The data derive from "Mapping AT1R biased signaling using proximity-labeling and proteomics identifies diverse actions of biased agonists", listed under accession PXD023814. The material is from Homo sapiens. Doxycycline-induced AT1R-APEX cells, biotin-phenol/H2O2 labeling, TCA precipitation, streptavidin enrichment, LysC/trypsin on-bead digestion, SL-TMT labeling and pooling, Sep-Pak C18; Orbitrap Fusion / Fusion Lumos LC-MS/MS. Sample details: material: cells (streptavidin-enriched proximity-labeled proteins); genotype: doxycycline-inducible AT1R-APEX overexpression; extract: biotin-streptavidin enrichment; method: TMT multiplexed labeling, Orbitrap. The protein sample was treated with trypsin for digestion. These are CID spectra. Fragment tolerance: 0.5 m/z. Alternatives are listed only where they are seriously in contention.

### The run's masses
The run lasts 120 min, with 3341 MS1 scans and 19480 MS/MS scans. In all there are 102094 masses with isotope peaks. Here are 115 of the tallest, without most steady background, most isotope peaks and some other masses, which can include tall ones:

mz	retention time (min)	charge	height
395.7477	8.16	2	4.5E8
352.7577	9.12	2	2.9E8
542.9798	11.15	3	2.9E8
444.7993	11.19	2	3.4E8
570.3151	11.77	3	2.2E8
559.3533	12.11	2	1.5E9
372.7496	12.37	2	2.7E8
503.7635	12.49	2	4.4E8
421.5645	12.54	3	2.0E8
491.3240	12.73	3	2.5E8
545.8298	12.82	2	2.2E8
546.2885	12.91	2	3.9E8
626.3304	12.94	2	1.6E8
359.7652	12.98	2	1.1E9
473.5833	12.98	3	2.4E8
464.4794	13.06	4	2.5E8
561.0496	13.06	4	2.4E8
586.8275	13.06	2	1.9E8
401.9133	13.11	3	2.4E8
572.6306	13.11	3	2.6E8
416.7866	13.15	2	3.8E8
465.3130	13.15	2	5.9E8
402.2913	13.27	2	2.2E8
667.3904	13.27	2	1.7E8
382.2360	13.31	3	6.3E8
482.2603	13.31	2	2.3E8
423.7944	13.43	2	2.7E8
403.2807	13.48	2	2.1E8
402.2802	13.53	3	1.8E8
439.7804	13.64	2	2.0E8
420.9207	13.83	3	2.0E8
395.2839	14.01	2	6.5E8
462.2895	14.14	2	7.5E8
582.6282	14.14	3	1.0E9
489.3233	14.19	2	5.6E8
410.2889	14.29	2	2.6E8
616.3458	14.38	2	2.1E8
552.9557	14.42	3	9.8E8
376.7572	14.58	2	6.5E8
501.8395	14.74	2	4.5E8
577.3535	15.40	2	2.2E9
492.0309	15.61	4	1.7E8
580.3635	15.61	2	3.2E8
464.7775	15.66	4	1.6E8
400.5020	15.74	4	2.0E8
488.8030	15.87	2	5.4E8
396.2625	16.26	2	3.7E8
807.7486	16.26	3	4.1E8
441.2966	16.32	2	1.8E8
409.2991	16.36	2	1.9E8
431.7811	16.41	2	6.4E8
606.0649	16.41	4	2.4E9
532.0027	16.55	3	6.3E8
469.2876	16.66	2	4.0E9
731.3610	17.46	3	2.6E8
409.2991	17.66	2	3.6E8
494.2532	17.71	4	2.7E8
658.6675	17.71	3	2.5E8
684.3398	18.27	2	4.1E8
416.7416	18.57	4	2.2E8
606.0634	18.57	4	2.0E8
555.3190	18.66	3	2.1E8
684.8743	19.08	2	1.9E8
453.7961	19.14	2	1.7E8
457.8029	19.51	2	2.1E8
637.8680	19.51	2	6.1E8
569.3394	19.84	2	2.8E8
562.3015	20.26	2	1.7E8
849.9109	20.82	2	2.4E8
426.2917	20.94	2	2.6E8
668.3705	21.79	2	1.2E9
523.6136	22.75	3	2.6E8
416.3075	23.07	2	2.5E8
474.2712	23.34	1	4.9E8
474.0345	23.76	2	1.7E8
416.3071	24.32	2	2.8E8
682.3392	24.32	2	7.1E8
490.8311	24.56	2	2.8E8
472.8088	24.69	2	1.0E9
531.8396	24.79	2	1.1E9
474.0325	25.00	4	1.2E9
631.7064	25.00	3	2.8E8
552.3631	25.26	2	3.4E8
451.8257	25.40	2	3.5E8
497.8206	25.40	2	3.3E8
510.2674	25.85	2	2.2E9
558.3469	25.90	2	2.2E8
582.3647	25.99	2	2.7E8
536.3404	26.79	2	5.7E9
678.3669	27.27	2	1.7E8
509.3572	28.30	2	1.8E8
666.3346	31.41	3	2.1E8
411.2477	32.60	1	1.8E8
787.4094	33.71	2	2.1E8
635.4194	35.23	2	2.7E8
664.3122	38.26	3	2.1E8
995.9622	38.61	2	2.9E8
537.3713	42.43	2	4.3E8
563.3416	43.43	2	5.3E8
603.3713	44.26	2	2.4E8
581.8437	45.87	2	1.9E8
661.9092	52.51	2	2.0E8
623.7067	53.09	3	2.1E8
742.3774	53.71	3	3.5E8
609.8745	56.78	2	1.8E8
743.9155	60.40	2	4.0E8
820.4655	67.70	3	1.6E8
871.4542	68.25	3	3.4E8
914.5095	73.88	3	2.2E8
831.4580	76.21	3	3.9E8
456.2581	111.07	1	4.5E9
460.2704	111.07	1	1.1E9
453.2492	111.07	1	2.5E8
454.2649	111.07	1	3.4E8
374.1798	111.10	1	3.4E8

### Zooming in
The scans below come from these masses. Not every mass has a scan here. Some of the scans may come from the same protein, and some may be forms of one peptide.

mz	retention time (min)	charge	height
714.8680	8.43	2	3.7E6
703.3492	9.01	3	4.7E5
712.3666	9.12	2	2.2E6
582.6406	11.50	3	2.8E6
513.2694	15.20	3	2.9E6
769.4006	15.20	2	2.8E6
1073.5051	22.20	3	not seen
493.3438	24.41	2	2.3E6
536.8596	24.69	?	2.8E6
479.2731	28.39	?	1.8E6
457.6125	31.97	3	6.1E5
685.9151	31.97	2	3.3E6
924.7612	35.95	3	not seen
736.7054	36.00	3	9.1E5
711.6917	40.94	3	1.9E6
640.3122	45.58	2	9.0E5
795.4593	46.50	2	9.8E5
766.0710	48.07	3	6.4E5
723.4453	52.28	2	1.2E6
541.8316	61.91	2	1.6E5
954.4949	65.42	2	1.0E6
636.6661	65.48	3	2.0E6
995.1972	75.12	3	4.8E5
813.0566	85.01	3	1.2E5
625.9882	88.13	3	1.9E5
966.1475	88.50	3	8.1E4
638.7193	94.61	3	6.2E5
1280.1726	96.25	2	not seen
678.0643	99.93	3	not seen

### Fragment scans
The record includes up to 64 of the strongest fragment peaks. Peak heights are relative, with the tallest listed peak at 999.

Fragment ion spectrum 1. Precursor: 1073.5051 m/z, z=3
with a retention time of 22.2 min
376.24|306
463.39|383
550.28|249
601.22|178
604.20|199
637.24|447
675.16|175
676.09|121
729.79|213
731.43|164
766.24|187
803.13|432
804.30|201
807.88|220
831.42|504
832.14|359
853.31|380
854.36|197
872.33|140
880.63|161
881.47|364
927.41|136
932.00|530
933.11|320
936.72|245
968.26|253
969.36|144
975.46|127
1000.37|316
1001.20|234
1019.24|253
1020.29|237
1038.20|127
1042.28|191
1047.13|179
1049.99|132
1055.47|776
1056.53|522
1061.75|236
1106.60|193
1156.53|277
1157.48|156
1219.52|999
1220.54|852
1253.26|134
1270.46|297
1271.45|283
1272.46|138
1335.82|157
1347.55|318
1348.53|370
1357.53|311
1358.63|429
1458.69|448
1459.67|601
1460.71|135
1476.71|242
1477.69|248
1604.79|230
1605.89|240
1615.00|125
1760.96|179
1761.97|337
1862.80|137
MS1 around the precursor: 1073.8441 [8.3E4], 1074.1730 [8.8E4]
Fragment assignments: {"y1 +K(+229.16)": 376.24, "y2 +S": 463.39, "y3 +S": 550.28, "y4 +S": 637.24, "y5 +E": 766.24, "y6 +S": 853.31, "y7 +D": 968.26, "y8 +S": 1055.47, "y9 +T": 1156.53, "y10 +N": 1270.46, "y11 +S": 1357.53, "y12 +T": 1458.69, "y12 2+": 729.79, "y14 2+ +GV": 807.88, "y16 2+ +EQ": 936.72, "y17 2+ +Q": 1000.37, "b3 +(+229.16)-ENM": 604.20, "b4 +A": 675.16, "b7 +QES": 1019.24, "b8 +S": 1106.60, "b9 +I": 1219.52, "b10 +Q": 1347.55, "b11 +E": 1476.71, "b12 +Q": 1604.79, "b13 2+ +G": 831.42, "b14 +V": 1760.96, "y16-H2O 2+": 927.41, "b11-NH3": 1459.67, "y6 M+1": 854.36, "y7 M+1": 969.36, "y8 M+1": 1056.53, "y9 M+1": 1157.48, "b9 M+1": 1220.54, "y10 M+1": 1271.45, "b11-NH3 M+1": 1460.71, "b11 M+1": 1477.69, "b12 M+1": 1605.89}
Assignment: (+229.16)-ENMAQESSIQEQGVTSNTSDSESSSK(+229.16), 99%

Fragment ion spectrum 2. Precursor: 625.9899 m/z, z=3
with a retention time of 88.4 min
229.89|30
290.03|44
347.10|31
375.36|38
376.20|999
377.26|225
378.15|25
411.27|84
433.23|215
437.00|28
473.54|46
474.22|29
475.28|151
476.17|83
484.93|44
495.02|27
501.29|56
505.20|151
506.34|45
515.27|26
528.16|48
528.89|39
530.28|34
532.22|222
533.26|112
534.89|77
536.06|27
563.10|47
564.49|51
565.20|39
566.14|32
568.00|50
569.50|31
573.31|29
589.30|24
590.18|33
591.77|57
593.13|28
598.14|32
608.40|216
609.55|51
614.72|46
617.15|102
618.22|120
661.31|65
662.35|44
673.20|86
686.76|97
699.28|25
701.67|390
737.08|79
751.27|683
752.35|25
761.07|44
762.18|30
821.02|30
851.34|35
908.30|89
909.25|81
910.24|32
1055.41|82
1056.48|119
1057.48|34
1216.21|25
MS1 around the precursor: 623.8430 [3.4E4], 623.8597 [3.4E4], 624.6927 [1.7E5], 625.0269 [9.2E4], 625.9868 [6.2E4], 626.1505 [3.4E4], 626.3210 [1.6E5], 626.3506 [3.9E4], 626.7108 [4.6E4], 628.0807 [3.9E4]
Fragment assignments: {"y1 +K(+229.16)": 376.20, "y2 +V": 475.28, "y3 +G": 532.22, "y4 +E": 661.31, "y5 2+ +C(+57.02)": 411.27, "b5": 908.30, "b6 +F": 1055.41, "b6 2+": 528.16, "b7 2+ +C(+57.02)": 608.40, "b8 2+ +E": 673.20, "b9 2+ +G": 701.67, "b10 2+ +V": 751.27, "y1 M+1": 377.26}
Assignment: (+229.16)-VWDMFFC(+57.02)EGVK(+229.16), 99%

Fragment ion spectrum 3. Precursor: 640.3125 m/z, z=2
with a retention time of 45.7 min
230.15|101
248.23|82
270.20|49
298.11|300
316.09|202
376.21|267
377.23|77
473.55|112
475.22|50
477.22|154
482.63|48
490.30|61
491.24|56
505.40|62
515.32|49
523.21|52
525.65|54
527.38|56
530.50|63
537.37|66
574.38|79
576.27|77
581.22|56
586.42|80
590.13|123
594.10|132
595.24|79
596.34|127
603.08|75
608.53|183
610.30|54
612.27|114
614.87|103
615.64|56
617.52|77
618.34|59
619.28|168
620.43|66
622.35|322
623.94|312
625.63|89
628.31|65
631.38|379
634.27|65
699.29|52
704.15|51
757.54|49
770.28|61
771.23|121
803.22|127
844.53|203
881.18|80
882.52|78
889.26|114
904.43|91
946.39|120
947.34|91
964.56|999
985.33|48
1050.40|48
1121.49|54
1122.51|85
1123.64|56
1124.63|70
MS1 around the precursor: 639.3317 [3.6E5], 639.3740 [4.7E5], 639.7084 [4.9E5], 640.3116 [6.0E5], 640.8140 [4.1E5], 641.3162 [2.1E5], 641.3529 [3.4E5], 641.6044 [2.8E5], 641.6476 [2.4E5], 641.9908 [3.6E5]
Fragment assignments: nothing assigned
Assignment: none found

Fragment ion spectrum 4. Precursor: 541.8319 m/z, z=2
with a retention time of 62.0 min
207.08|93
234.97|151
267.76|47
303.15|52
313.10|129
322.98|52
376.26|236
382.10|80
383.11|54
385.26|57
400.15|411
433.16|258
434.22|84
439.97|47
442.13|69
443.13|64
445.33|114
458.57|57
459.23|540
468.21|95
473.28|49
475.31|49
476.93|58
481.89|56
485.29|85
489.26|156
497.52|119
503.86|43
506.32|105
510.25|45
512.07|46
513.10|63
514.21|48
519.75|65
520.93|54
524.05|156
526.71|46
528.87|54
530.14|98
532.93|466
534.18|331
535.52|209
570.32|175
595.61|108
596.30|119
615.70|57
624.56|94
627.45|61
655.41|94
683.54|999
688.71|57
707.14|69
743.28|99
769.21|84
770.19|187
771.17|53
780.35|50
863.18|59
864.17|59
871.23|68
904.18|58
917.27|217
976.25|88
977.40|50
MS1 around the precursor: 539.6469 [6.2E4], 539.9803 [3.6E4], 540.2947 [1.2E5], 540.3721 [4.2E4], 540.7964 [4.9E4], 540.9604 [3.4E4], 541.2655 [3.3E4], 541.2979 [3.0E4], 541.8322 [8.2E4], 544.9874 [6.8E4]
Fragment assignments: {"y2 +HF": 303.15, "y3 +P": 400.15, "y4 +I": 513.10, "b3 +(+229.16)-LVQ": 570.32, "b4 +I": 683.54, "b5 +P": 780.35, "b6 2+ +H": 459.23, "y3-H2O": 382.10, "a4": 655.41, "precursor-H2O 2+": 532.93}
Assignment: (+229.16)-LVQIPHF, 95%

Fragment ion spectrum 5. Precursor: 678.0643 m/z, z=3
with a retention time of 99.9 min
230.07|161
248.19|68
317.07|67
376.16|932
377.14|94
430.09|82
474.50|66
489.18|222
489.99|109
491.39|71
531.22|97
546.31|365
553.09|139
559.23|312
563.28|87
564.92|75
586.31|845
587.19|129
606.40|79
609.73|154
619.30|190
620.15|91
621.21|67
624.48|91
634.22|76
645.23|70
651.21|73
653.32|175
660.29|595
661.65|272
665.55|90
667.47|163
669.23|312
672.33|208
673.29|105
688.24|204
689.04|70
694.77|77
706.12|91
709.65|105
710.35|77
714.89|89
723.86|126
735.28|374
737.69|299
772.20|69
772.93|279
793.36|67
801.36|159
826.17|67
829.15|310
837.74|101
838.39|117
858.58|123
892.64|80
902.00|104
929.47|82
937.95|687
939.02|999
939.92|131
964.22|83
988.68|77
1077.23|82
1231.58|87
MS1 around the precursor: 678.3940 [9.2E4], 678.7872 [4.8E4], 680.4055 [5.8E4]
Fragment assignments: nothing assigned
Assignment: unknown

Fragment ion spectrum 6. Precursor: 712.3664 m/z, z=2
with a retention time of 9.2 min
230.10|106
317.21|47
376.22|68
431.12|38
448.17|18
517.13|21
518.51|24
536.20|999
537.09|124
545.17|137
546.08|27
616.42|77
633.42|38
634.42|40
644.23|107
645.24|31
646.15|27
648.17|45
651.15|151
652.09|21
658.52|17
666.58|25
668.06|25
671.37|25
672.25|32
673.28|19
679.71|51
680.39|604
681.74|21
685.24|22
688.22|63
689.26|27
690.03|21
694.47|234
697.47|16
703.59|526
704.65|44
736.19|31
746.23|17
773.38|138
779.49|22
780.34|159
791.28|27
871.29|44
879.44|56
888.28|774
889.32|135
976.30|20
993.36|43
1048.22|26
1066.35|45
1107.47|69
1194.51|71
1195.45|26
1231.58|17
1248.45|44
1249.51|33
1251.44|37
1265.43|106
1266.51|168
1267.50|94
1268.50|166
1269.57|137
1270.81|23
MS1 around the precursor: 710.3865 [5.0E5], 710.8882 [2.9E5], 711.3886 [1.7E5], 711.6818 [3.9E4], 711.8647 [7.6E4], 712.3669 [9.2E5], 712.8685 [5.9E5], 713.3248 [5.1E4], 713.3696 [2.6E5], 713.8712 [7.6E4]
Fragment assignments: {"y1 +K(+229.16)": 376.22, "y2 +C(+57.02)": 536.20, "y3 +D": 651.15, "y4 +E": 780.34, "y5 +V": 879.44, "y6 +N": 993.36, "y7 +N": 1107.47, "b1 +(+229.16)-S": 317.21, "b2 +N": 431.12, "b3 +N": 545.17, "b4 +V": 644.23, "b5 +E": 773.38, "b6 +D": 888.28, "b7 +C(+57.02)": 1048.22, "b6-NH3": 871.29, "a3": 517.13, "precursor-H2O 2+": 703.59, "y2 M+1": 537.09, "b3 M+1": 546.08, "b4 M+1": 645.24, "y3 M+1": 652.09, "b6 M+1": 889.32}
Assignment: (+229.16)-SNNVEDC(+57.02)K(+229.16), 99%

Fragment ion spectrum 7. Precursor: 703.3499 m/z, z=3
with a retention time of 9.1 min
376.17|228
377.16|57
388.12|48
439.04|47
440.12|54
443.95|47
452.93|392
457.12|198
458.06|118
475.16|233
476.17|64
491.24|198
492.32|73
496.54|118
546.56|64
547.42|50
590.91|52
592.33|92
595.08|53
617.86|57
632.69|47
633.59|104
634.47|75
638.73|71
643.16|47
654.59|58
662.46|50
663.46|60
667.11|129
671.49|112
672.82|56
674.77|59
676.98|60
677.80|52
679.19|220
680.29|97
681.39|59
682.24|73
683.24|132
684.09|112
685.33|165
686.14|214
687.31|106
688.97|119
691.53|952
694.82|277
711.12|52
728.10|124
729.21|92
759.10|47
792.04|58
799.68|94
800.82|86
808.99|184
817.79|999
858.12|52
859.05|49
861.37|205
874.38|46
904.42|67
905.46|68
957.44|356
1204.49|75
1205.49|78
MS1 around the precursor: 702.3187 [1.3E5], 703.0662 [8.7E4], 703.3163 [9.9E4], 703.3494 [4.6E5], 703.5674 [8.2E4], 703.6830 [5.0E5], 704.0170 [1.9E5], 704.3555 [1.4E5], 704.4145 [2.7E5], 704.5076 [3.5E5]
Fragment assignments: {"y1 +K(+229.16)": 376.17, "y2 +D": 491.24, "y3 +T": 592.33, "y4 +S": 679.19, "y6 +PQ": 904.42, "y6 2+": 452.93, "y10 2+": 633.59, "y14 2+": 817.79, "y15 2+ +S": 861.37, "b4": 388.12, "b5 +S": 475.16, "b13": 1204.49, "b5-H2O": 457.12, "y1 M+1": 377.16, "b5 M+1": 476.17, "y2 M+1": 492.32, "y4 M+1": 680.29}
Assignment: TNATSPGVNSSTSPQSTDK(+229.16), 99%

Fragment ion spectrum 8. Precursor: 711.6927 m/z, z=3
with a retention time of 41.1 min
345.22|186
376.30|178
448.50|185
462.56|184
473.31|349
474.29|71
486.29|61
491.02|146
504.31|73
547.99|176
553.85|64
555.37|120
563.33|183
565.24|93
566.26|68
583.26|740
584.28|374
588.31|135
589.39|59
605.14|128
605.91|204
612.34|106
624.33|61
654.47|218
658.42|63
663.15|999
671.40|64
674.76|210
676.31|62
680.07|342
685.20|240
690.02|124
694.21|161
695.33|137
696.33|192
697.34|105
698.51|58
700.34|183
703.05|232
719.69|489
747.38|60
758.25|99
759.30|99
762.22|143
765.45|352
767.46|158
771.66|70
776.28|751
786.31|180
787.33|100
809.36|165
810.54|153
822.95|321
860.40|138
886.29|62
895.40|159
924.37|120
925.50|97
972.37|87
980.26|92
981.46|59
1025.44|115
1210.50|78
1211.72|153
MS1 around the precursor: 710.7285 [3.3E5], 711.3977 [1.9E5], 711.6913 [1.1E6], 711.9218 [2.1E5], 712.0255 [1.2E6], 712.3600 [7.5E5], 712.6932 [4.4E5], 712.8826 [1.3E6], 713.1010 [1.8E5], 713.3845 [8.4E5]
Fragment assignments: {"y4": 486.29, "y5 +P": 583.26, "y6 +L": 696.33, "y7 +L": 809.36, "y8 +D": 924.37, "y11 +GND": 1210.50, "y11 2+": 605.91, "y12 2+ +H": 674.76, "b1 +(+229.16)-D": 345.22, "b3 +PI": 555.37, "b5 +C(+57.02)A": 786.31, "b8 2+ +HGN": 547.99, "b9 2+ +D": 605.14, "b10 2+ +D": 663.15, "b11 2+ +L": 719.69, "b12 2+ +L": 776.28, "y5-H2O": 565.24, "y8 2+ or b6 2+": 462.56, "a6 or y16 2+": 895.40, "y5 M+1": 584.28, "b5 M+1": 787.33}
Assignment: (+229.16)-DPIC(+57.02)AHGNDDLLPPVDR, 99%

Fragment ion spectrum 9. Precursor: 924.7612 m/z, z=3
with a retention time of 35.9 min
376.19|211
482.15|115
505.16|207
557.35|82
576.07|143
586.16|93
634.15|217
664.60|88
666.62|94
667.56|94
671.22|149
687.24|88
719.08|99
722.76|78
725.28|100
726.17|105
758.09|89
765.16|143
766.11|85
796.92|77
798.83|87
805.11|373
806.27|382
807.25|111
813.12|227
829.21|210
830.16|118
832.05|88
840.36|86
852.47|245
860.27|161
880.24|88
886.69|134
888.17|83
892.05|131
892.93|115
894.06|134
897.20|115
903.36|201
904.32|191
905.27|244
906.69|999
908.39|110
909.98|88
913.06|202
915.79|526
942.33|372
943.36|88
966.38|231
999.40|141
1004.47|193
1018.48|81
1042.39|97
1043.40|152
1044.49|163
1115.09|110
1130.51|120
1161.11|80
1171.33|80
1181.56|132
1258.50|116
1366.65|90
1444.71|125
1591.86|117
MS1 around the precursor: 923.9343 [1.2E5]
Fragment assignments: {"y1 +K(+229.16)": 376.19, "y2 +E": 505.16, "y3 +E": 634.15, "y4 +M": 765.16, "y6 +NS": 966.38, "y8 +SQ": 1181.56, "y15 2+": 915.79, "b4": 671.22, "b6 +SA": 829.21, "b7 +L": 942.33, "b8 +G": 999.40, "b10 +N(+0.98)G": 1171.33, "b11 +S": 1258.50, "b13 2+ +GE": 722.76, "b18 2+": 1004.47, "y15-H2O 2+": 906.69, "y18-H2O 2+": 1042.39, "y4 M+1": 766.11, "b6 M+1": 830.16, "b7 M+1": 943.36}
Assignment: (+229.16)-NDPDSALGN(+0.98)GSGEFSQNSMEEK(+229.16), 85%

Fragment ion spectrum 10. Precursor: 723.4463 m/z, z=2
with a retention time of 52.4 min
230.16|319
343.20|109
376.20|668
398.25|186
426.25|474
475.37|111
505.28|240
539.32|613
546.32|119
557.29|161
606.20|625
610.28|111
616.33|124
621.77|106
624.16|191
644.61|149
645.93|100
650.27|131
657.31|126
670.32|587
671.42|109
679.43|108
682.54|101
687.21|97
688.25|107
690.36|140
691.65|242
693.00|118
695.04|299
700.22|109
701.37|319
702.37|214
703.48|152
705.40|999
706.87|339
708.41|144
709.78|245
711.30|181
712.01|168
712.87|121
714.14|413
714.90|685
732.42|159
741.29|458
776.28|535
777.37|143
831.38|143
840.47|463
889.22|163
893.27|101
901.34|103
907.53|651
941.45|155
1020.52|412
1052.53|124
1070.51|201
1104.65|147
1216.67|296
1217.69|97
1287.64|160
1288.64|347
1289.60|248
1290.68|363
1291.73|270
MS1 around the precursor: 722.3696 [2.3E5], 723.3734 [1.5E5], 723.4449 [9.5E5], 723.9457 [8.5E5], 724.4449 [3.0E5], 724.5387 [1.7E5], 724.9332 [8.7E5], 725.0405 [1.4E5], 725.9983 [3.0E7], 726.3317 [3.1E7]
Fragment assignments: {"y1 +K(+229.16)": 376.20, "y2 +E": 505.28, "y3 +T": 606.20, "y4 +V": 705.40, "y5 +A": 776.28, "y6 +M": 907.53, "y7 +L": 1020.52, "b2 +(+229.16)-PV": 426.25, "b3 +L": 539.32, "b4 +M": 670.32, "b5 +A": 741.29, "b6 +V": 840.47, "b7 +T": 941.45, "b8 +E": 1070.51, "b8-H2O": 1052.53, "a2": 398.25, "precursor-H2O 2+": 714.14, "b4 M+1": 671.42, "y5 M+1": 777.37}
Assignment: (+229.16)-PVLMAVTEK(+229.16), 99%

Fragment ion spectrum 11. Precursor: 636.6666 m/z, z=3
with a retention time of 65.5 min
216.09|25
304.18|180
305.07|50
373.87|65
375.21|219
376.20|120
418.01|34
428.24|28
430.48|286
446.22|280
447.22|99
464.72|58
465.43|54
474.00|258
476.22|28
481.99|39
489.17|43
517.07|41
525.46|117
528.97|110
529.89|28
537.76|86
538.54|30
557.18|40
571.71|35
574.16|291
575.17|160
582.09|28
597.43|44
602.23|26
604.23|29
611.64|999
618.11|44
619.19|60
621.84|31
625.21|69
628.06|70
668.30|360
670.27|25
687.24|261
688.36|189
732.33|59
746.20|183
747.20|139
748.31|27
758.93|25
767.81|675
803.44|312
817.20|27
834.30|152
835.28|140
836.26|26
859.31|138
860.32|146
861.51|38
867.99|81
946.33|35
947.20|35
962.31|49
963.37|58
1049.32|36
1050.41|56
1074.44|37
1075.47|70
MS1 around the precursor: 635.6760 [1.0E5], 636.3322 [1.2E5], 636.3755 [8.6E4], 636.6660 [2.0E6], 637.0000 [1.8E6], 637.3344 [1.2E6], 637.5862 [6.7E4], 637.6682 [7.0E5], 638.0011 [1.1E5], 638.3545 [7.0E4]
Fragment assignments: {"y2 +ER": 304.18, "y3 +A": 375.21, "y4 +A": 446.22, "y5 +Q": 574.16, "y6 +L": 687.24, "y7 +F": 834.30, "y8 +Q": 962.31, "y9 +S": 1049.32, "y9 2+": 525.46, "b2 +(+229.16)-QM": 489.17, "b3 +E": 618.11, "b4 +Q": 746.20, "b5 +I": 859.31, "b6 +S": 946.33, "b7 +Q": 1074.44, "b7 2+": 537.76, "b8 2+ +F": 611.64, "b9 2+ +L": 668.30, "b11 2+ +QA": 767.81, "y5-NH3": 557.18, "y6-NH3": 670.27, "b8-H2O 2+": 602.23, "y4 M+1": 447.22}
Assignment: (+229.16)-QMEQISQFLQAAER, 99%

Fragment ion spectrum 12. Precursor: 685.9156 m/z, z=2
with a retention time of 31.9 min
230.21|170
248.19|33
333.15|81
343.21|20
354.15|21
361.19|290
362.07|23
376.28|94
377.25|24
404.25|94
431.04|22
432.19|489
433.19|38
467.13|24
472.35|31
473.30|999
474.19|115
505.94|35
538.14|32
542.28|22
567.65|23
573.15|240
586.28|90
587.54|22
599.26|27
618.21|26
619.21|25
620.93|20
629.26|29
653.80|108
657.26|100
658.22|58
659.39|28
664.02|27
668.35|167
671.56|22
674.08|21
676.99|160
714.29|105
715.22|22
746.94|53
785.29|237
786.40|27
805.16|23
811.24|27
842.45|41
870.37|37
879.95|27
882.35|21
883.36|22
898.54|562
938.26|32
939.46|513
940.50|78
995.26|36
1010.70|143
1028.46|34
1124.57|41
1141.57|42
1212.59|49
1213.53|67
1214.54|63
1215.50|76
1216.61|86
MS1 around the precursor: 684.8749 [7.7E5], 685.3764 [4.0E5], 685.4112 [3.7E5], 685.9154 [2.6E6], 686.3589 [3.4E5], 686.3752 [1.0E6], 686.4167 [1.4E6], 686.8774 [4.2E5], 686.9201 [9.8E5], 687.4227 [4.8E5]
Fragment assignments: {"y1 +K(+229.16)": 376.28, "y2 +P": 473.30, "y3 +N": 587.54, "y7": 1028.46, "b1 +(+229.16)-L": 343.21, "b6": 898.54, "precursor-H2O 2+": 676.99, "y1 M+1": 377.25, "y2 M+1": 474.19}
Assignment: (+229.16)-LC(+57.02)LPANPK(+229.16), 90%

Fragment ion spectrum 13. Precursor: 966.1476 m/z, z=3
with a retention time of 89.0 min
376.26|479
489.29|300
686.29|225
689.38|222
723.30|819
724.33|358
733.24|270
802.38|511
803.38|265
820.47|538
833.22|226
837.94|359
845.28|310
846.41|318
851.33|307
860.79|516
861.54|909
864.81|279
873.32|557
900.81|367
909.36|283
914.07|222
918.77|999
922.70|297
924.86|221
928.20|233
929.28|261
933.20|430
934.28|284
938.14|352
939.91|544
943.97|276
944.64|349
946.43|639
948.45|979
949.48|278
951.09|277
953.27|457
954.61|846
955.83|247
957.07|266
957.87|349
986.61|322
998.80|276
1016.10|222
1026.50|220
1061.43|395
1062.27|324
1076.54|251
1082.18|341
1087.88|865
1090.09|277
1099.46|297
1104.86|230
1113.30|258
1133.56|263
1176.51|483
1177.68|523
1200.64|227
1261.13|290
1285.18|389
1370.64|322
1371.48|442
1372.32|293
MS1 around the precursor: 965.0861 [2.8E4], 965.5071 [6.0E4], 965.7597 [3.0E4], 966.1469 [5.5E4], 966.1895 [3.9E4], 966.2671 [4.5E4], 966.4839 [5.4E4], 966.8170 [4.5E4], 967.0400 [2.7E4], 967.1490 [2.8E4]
Fragment assignments: {"y1 +K(+229.16)": 376.26, "y2 +L": 489.29, "y4 +SF": 723.30, "y7 +SWD(+21.98)": 1133.56, "y14 2+": 860.79, "y15 2+ +D": 918.77, "y17 2+ +TD": 1026.50, "y19 2+ +GV": 1104.86, "b4": 689.38, "b6 +GV": 845.28, "b7 +T": 946.43, "b8 +D": 1061.43, "b9 +D": 1176.51, "b19 2+": 1087.88, "b22 2+ +SFL": 1261.13, "y15-H2O 2+": 909.36, "y4 M+1": 724.33, "b8 M+1": 1062.27}
Assignment: (+229.16)-VSC(+57.02)LGVTDDGMAVATGSWDSFLK(+229.16) and a sodium ion in place of a proton (+21.982 Da), position not fixed by the fragments, 40%

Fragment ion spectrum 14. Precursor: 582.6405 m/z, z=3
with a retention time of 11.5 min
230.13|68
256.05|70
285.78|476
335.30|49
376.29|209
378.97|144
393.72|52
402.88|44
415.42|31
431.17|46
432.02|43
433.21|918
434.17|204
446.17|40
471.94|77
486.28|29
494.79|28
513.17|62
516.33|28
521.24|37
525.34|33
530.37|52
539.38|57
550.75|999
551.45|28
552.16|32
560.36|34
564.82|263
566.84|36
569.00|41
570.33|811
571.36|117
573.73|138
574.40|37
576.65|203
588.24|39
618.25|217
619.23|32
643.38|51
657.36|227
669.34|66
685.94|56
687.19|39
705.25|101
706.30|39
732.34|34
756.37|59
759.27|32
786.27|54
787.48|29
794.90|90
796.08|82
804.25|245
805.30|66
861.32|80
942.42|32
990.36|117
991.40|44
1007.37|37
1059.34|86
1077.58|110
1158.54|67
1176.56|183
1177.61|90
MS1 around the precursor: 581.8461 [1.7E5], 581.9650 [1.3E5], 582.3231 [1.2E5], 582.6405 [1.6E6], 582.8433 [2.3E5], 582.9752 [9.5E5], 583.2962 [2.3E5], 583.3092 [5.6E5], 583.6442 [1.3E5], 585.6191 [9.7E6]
Fragment assignments: {"y1 +K(+229.16)": 376.29, "y2 +G": 433.21, "y3 +H": 570.33, "y3 2+": 285.78, "y4 +V": 669.34, "y4 2+": 335.30, "y5 +S": 756.37, "y5 2+": 378.97, "y7 +GE": 942.42, "y7 2+": 471.94, "y8 2+ +V": 521.24, "y9 2+ +S": 564.82, "b2 +(+229.16)-SE": 446.17, "b4 +GD": 618.25, "b5 +S": 705.25, "b6 +V": 804.25, "b7 +G": 861.32, "b7 2+": 431.17, "b8 +E": 990.36, "b9 +S": 1077.58, "b9 2+": 539.38, "b10 +V": 1176.56, "b11 2+ +H": 657.36, "b12 2+ +G": 685.94, "b9-H2O": 1059.34, "b10-H2O": 1158.54, "precursor-H2O 3+": 576.65, "y2 M+1": 434.17, "y3 M+1": 571.36, "b4 M+1": 619.23, "b6 M+1": 805.30, "b8 M+1": 991.40, "b10 M+1": 1177.61}
Assignment: (+229.16)-SEGDSVGESVHGK(+229.16), 99%

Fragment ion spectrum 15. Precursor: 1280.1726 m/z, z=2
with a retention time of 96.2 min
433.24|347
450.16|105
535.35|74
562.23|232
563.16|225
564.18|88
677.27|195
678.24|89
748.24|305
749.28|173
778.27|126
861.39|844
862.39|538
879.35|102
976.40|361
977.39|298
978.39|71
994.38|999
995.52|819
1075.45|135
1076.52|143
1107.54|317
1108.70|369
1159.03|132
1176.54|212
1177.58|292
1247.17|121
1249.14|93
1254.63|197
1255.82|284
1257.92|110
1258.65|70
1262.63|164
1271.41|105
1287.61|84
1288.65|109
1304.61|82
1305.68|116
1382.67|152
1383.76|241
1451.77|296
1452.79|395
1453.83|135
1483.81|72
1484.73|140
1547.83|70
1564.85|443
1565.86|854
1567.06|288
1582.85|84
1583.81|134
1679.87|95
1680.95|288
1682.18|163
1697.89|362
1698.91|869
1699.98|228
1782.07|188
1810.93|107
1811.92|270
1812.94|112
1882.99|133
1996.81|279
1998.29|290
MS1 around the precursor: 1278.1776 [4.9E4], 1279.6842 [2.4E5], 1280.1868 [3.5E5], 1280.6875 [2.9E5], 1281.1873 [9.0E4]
Fragment assignments: {"y2 +GK(+229.16)": 433.24, "y3 +E": 562.23, "y4 +W": 748.24, "y5 +L": 861.39, "y6 +D": 976.40, "y7 +V": 1075.45, "y8 +T": 1176.54, "y9 +Q(+0.98)": 1305.68, "y10 +F": 1452.79, "y11 +I": 1565.86, "y12 +D": 1680.95, "y13 +T": 1782.07, "y14 +T": 1882.99, "y15 +N": 1996.81, "b2 +(+229.16)-YG": 450.16, "b4 +IN": 677.27, "b5 +T": 778.27, "b6 +T": 879.35, "b7 +D": 994.38, "b8 +I": 1107.54, "b9 +F": 1254.63, "b10 +Q(+0.98)": 1383.76, "b11 +T": 1484.73, "b12 +V": 1583.81, "b13 +D": 1698.91, "b14 +L": 1811.92, "y9-H2O": 1287.61, "y9-NH3": 1288.65, "y11-H2O": 1547.83, "a3": 535.35, "precursor-H2O 2+": 1271.41, "b4 M+1": 678.24, "y4 M+1": 749.28, "y5 M+1": 862.39, "y10 M+1": 1453.83, "b13 M+1": 1699.98, "b14 M+1": 1812.94}
Assignment: (+229.16)-YGINTTDIFQ(+0.98)TVDLWEGK(+229.16), 45%

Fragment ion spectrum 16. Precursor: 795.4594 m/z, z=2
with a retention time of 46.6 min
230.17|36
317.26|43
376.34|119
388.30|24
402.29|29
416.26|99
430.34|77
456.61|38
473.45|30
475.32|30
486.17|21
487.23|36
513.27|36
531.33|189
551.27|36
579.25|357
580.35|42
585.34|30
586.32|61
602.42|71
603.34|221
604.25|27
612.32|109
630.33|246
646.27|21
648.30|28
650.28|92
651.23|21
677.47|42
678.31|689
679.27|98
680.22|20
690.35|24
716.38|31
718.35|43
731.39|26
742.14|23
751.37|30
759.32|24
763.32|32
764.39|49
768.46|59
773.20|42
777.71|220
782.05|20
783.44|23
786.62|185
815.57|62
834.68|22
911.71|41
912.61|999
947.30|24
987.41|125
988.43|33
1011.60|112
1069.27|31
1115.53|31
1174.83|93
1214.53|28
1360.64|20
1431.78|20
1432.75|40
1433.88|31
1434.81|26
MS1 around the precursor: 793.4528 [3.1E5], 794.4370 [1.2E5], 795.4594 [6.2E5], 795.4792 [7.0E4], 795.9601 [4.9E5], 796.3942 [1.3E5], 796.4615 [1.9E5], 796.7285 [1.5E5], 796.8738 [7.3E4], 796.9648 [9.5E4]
Fragment assignments: {"y1 +K(+229.16)": 376.34, "y2 +V": 475.32, "y3 +Q": 603.34, "y4 +D": 718.35, "y5 +P": 815.57, "y6 +P": 912.61, "y7 +V": 1011.60, "y8 +Y": 1174.83, "b1 +(+229.16)-W": 416.26, "b2 +Y": 579.25, "b3 +V": 678.31, "b6 +PPD": 987.41, "b7 +Q": 1115.53, "b8 +V": 1214.53, "y3-H2O": 585.34, "y3-NH3": 586.32, "a1": 388.30, "a2": 551.27, "a3": 650.28, "precursor-H2O 2+": 786.62, "b2 M+1": 580.35, "y3 M+1": 604.25, "b3 M+1": 679.27, "b6 M+1": 988.43}
Assignment: (+229.16)-WYVPPDQVK(+229.16), 99%

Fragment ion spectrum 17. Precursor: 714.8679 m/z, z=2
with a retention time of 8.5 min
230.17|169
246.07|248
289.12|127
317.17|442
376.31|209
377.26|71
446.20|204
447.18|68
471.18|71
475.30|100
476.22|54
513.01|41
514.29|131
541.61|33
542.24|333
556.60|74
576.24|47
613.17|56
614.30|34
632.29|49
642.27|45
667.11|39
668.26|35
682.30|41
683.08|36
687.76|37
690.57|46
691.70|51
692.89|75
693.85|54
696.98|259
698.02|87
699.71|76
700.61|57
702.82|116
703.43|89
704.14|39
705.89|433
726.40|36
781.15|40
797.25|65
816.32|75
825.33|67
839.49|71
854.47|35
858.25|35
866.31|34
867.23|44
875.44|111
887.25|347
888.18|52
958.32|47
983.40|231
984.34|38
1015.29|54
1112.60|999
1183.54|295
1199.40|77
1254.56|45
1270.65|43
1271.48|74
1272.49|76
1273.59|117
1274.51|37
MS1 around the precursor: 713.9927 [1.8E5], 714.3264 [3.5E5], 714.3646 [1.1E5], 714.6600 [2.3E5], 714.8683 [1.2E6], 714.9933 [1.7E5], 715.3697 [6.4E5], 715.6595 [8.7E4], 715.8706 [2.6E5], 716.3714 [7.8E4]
Fragment assignments: {"y2 +AR": 246.07, "y4 +AE": 446.20, "y6 +GE": 632.29, "y7 +A": 703.43, "y9 +PS": 887.25, "y10 +A": 958.32, "y12 +PG": 1112.60, "b1 +(+229.16)-S": 317.17, "b3 +PG": 471.18, "b4 +A": 542.24, "b6 +PS": 726.40, "b7 +A": 797.25, "b8 +G": 854.47, "b9 +E": 983.40, "b11 +AE": 1183.54, "b12 +A": 1254.56, "a1": 289.12, "a4": 514.29, "precursor-H2O 2+": 705.89, "y4 M+1": 447.18, "y9 M+1": 888.18, "b9 M+1": 984.34}
Assignment: (+229.16)-SPGAPSAGEAEAR, 99%

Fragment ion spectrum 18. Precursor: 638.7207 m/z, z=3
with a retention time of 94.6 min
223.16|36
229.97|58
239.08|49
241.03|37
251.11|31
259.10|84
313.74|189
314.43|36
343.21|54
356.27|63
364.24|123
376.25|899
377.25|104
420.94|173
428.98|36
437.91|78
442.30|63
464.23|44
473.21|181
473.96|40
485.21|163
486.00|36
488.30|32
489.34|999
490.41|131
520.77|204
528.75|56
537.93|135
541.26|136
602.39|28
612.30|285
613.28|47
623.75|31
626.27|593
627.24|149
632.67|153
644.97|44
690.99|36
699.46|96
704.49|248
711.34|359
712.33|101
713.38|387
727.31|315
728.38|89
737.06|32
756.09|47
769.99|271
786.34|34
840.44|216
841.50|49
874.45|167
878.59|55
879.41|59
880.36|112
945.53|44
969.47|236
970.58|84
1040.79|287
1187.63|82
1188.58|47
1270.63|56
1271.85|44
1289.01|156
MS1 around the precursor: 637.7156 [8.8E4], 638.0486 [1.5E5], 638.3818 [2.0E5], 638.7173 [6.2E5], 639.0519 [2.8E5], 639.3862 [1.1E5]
Fragment assignments: {"y1 +K(+229.16)": 376.25, "y2 +I": 489.34, "y3 +H": 626.27, "y3 2+": 313.74, "y4 +T": 727.31, "y4 2+": 364.24, "y5 +F": 874.45, "y5 2+": 437.91, "y6 +A": 945.53, "y6 2+": 473.21, "y7 2+ +E": 537.93, "y8 2+ +E": 602.39, "y11 2+ +VAV": 737.06, "y12 2+ +V": 786.34, "b1 +(+229.16)-L": 343.21, "b2 +V": 442.30, "b3 +V": 541.26, "b4 +A": 612.30, "b5 +V": 711.34, "b6 +E": 840.44, "b6 2+": 420.94, "b7 +E": 969.47, "b7 2+": 485.21, "b8 2+ +A": 520.77, "b9 +F": 1187.63, "b10 2+ +T": 644.97, "b11 2+ +H": 713.38, "b12 2+ +I": 769.99, "y6-H2O 2+": 464.23, "y7-H2O 2+": 528.75, "b10-H2O": 1270.63, "b11-H2O 2+": 704.49, "precursor-H2O 3+": 632.67, "y1 M+1": 377.25, "y2 M+1": 490.41, "b4 M+1": 613.28, "y3 M+1": 627.24, "b5 M+1": 712.33, "y4 M+1": 728.38, "b6 M+1": 841.50, "b7 M+1": 970.58, "b9 M+1": 1188.58}
Assignment: (+229.16)-LVVAVEEAFTHIK(+229.16), 99%

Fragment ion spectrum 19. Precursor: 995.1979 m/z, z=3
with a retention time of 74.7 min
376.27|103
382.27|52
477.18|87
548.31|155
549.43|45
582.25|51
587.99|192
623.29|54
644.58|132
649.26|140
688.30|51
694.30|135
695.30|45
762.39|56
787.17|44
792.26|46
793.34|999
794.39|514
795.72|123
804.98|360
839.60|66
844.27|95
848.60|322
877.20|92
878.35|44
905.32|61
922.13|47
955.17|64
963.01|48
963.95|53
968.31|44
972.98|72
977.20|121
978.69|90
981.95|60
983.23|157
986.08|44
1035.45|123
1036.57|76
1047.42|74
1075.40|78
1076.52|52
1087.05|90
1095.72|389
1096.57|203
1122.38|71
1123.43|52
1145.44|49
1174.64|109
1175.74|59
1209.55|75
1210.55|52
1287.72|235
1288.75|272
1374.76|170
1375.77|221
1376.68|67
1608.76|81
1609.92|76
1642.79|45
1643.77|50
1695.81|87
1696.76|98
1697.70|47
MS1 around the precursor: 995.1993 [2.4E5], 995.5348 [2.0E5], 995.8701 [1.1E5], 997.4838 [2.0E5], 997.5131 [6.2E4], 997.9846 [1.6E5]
Fragment assignments: {"y1 +K(+229.16)": 376.27, "y3 +GD": 548.31, "y4 +T": 649.26, "y5 +L": 762.39, "y6 +D": 877.20, "y7 +T": 978.69, "y8 +G": 1035.45, "y9 +S": 1122.38, "y10 +S": 1209.55, "y14": 1608.76, "y14 2+": 804.98, "y15 +S": 1695.81, "y15 2+": 848.60, "y20 2+": 1095.72, "b3 +(+229.16)-FFV": 623.29, "b4 +A": 694.30, "b5 +V": 793.34, "b8 +PGQ": 1075.40, "b9 +V": 1174.64, "b9 2+": 587.99, "b10 +I": 1287.72, "b10 2+": 644.58, "b11 +S": 1374.76, "b14 2+ +PQS": 844.27, "b16-H2O 2+": 922.13, "y3 M+1": 549.43, "b4 M+1": 695.30, "b5 M+1": 794.39, "y6 M+1": 878.35, "y8 M+1": 1036.57, "b8 M+1": 1076.52, "y9 M+1": 1123.43, "b9 M+1": 1175.74, "y10 M+1": 1210.55, "y14 M+1": 1609.92, "y15 M+1": 1696.76}
Assignment: (+229.16)-FFVAVPGQVISPQSSSSGTDLTGDK(+229.16) at M+1, 75% or (+229.16)-FFVAVPGQ(+0.98)VISPQSSSSGTDLTGDK(+229.16), 10%

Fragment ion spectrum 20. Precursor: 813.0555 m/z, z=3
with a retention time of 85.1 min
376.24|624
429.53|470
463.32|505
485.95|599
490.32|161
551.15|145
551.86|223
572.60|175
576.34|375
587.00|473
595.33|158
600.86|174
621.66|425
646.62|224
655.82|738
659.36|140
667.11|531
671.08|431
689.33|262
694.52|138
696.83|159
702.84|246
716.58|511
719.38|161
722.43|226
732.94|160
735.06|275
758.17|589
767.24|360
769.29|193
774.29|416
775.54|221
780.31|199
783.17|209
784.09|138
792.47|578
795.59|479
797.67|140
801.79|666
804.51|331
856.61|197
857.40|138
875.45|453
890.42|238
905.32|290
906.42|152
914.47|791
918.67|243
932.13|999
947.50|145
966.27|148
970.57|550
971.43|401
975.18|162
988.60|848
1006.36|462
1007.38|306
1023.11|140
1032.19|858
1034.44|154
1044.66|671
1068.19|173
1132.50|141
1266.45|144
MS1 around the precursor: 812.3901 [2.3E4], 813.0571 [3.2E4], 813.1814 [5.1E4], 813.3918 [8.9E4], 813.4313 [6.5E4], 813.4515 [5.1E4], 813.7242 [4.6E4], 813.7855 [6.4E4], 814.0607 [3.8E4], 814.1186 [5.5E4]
Fragment assignments: {"y5": 659.36, "y6 +D": 774.29, "y7 +M": 905.32, "y8 +T": 1006.36, "b6": 970.57, "b6 2+": 485.95, "b7 2+ +M": 551.15, "b8 2+ +A": 587.00, "b9 2+ +C(+57.02)": 667.11, "b10 2+ +V": 716.58, "b11 2+ +T": 767.24, "b17 2+": 1132.50, "y7 M+1": 906.42, "b6 M+1": 971.43, "y8 M+1": 1007.38}
Assignment: (+229.16)-DIFHDLMAC(+57.02)VTMDNLQER, 99%

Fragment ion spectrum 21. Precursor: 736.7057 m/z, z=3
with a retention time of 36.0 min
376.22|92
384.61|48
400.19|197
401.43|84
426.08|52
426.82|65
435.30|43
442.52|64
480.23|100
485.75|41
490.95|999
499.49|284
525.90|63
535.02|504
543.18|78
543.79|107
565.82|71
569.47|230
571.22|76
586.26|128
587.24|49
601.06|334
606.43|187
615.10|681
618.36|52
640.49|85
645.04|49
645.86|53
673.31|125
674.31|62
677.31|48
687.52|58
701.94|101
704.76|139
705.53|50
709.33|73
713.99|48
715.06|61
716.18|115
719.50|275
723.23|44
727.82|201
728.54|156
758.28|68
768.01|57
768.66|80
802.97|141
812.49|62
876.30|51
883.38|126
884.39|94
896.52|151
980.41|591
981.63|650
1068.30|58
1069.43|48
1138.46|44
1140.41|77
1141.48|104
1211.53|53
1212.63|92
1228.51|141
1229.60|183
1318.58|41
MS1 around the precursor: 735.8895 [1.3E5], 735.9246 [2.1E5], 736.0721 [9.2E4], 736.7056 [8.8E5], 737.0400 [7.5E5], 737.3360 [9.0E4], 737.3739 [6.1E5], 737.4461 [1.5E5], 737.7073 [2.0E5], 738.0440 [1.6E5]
Fragment assignments: {"y3 +PQR": 400.19, "y4 +W": 586.26, "y5 +S": 673.31, "y7 +PL": 883.38, "y8 +P": 980.41, "y8 2+": 490.95, "y9 +C(+57.02)": 1140.41, "y10 +A": 1211.53, "y10 2+": 606.43, "b2 +(+229.16)-LH": 480.23, "b5 2+ +C(+57.02)QT": 435.30, "b6 2+ +Q": 499.49, "b7 2+ +A": 535.02, "b8 +C(+57.02)": 1228.51, "b8 2+": 615.10, "b11 2+ +PPL": 768.66, "b12-H2O 2+": 802.97, "y4 M+1": 587.24, "y5 M+1": 674.31}
Assignment: (+229.16)-LHC(+57.02)QTQAC(+57.02)PPLSWPQR, 99%

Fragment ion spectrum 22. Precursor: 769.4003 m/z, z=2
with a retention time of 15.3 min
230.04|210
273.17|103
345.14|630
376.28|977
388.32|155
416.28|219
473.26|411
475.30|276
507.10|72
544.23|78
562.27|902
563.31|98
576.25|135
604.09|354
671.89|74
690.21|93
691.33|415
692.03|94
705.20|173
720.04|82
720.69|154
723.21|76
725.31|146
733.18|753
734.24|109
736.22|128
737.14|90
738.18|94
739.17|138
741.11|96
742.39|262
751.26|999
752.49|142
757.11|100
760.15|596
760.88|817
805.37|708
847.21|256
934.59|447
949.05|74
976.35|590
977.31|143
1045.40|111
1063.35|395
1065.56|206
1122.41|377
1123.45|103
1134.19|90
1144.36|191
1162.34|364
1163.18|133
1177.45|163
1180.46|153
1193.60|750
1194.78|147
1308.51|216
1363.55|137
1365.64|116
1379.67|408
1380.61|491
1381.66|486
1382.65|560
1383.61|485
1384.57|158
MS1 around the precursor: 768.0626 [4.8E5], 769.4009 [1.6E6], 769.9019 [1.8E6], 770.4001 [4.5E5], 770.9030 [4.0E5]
Fragment assignments: {"y1 +K(+229.16)": 376.28, "y2 +V": 475.30, "y3 +S": 562.27, "y4 +E": 691.33, "y5 +N": 805.37, "y6 +E": 934.59, "y7 +M": 1065.56, "y8 +G": 1122.41, "y9 +A": 1193.60, "b1 +(+229.16)-D": 345.14, "b2 +A": 416.28, "b3 +G": 473.26, "b4 +M": 604.09, "b5 +E": 733.18, "b6 +N": 847.21, "b7 +E": 976.35, "b8 +S": 1063.35, "b9 +V": 1162.34, "y3-H2O": 544.23, "b8-H2O": 1045.40, "b9-H2O": 1144.36, "a2": 388.32, "a4": 576.25, "precursor-H2O 2+": 760.15, "y3 M+1": 563.31, "b5 M+1": 734.24, "b7 M+1": 977.31, "y8 M+1": 1123.45, "b9 M+1": 1163.18, "y9 M+1": 1194.78}
Assignment: (+229.16)-DAGMENESVK(+229.16), 99%

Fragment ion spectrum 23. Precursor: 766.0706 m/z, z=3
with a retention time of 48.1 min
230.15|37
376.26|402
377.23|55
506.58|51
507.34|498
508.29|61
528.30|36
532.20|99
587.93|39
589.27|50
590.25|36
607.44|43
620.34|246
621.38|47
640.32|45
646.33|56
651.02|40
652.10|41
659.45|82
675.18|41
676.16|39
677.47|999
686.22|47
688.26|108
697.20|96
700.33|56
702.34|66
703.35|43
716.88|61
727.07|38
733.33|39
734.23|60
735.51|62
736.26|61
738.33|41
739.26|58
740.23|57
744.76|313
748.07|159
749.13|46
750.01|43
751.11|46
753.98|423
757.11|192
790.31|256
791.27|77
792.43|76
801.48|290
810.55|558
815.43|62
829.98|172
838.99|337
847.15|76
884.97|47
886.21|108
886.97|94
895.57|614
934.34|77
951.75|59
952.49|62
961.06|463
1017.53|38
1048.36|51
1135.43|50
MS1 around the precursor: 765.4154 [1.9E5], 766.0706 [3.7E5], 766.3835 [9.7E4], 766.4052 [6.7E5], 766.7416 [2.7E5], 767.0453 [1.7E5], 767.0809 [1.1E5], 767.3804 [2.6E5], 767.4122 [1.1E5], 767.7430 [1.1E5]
Fragment assignments: {"y1 +K(+229.16)": 376.26, "y2 +M": 507.34, "y3 +L": 620.34, "y4 +G": 677.47, "y8": 1017.53, "b4": 532.20, "b5 +G": 589.27, "b6 +G": 646.33, "b10": 934.34, "b12 +GG": 1048.36, "b13 +S": 1135.43, "b15 2+ +GS": 640.32, "b17 2+ +GG": 697.20, "b19 2+ +LI": 810.55, "b20 2+ +G": 838.99, "b21 2+ +L": 895.57, "b22 2+ +M": 961.06, "b17-H2O 2+": 688.26, "b19-H2O 2+": 801.48, "b20-H2O 2+": 829.98, "b18-H2O 2+ or y15-H2O 2+": 744.76, "y15 2+ or b18 2+": 753.98, "b8 or y5": 790.31, "y1 M+1": 377.23, "y2 M+1": 508.29, "y3 M+1": 621.38}
Assignment: (+229.16)-SSGAGGGSGSGGSGSGGLIGLMK(+229.16), 99%

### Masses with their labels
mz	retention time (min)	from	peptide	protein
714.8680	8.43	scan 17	(+229.16)-SPGAPSAGEAEAR	NHSL1
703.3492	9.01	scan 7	TNATSPGVNSSTSPQSTDK(+229.16)	SRGAP2
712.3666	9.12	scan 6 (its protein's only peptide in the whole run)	(+229.16)-SNNVEDC(+57.02)K(+229.16)	SLC26A6 (rests on one peptide)
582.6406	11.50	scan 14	(+229.16)-SEGDSVGESVHGK(+229.16)	RER1
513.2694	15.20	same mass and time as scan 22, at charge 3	(+229.16)-DAGMENESVK(+229.16)	LUZP1
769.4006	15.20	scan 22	(+229.16)-DAGMENESVK(+229.16)	LUZP1
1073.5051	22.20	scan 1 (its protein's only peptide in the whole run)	(+229.16)-ENMAQESSIQEQGVTSNTSDSESSSK(+229.16)	DLG3 (or a close relative) (rests on one peptide)
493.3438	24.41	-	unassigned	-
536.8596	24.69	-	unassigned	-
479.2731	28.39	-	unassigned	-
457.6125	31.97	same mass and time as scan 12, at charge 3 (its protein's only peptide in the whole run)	(+229.16)-LC(+57.02)LPANPK(+229.16)	RIN3 (rests on one peptide)
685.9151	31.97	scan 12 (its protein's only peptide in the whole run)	(+229.16)-LC(+57.02)LPANPK(+229.16)	RIN3 (rests on one peptide)
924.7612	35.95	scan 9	(+229.16)-NDPDSALGN(+0.98)GSGEFSQNSMEEK(+229.16)	COBLL1
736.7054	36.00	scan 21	(+229.16)-LHC(+57.02)QTQAC(+57.02)PPLSWPQR	IRAK1
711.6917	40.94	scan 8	(+229.16)-DPIC(+57.02)AHGNDDLLPPVDR	COBLL1
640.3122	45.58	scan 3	unassigned	-
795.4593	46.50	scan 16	(+229.16)-WYVPPDQVK(+229.16)	AGFG2
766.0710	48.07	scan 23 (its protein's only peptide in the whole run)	(+229.16)-SSGAGGGSGSGGSGSGGLIGLMK(+229.16)	CBL (rests on one peptide)
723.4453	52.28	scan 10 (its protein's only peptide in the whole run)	(+229.16)-PVLMAVTEK(+229.16)	SNTB2 (rests on one peptide)
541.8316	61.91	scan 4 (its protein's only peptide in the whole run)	(+229.16)-LVQIPHF	ZPR1 (rests on one peptide)
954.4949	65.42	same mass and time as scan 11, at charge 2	(+229.16)-QMEQISQFLQAAER	TAGLN2
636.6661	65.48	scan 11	(+229.16)-QMEQISQFLQAAER	TAGLN2
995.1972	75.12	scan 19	(+229.16)-FFVAVPGQVISPQSSSSGTDLTGDK(+229.16) at M+1 (modification uncertain)	SPAG9
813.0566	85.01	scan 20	(+229.16)-DIFHDLMAC(+57.02)VTMDNLQER	SRGAP2
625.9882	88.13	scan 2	(+229.16)-VWDMFFC(+57.02)EGVK(+229.16)	TBC1D10B (or a close relative)
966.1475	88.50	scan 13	(+229.16)-VSC(+57.02)LGVTDDGMAVATGSWDSFLK(+229.16) with a sodium ion in place of a proton (+21.982 Da) (unlocalised) (only a guess)	GNB2 (or a close relative), if the peptide is right
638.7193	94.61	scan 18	(+229.16)-LVVAVEEAFTHIK(+229.16)	VANGL2
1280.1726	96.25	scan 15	(+229.16)-YGINTTDIFQ(+0.98)TVDLWEGK(+229.16) (only a guess)	TAGLN2, if the peptide is right
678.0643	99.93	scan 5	unassigned	-

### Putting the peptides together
- Scans 7 and 20: 2 peptides of SLIT-ROBO Rho GTPase-activating protein 2 (SRGAP2, O75044). These scans cover residues 580-597 and 1049-1067 of its 1071 residues.
- Scans 8 and 9: 2 peptides of Cordon-bleu protein-like 1 (COBLL1, Q53SF7). These scans cover residues 457-478 and 675-691 of its 1128 residues.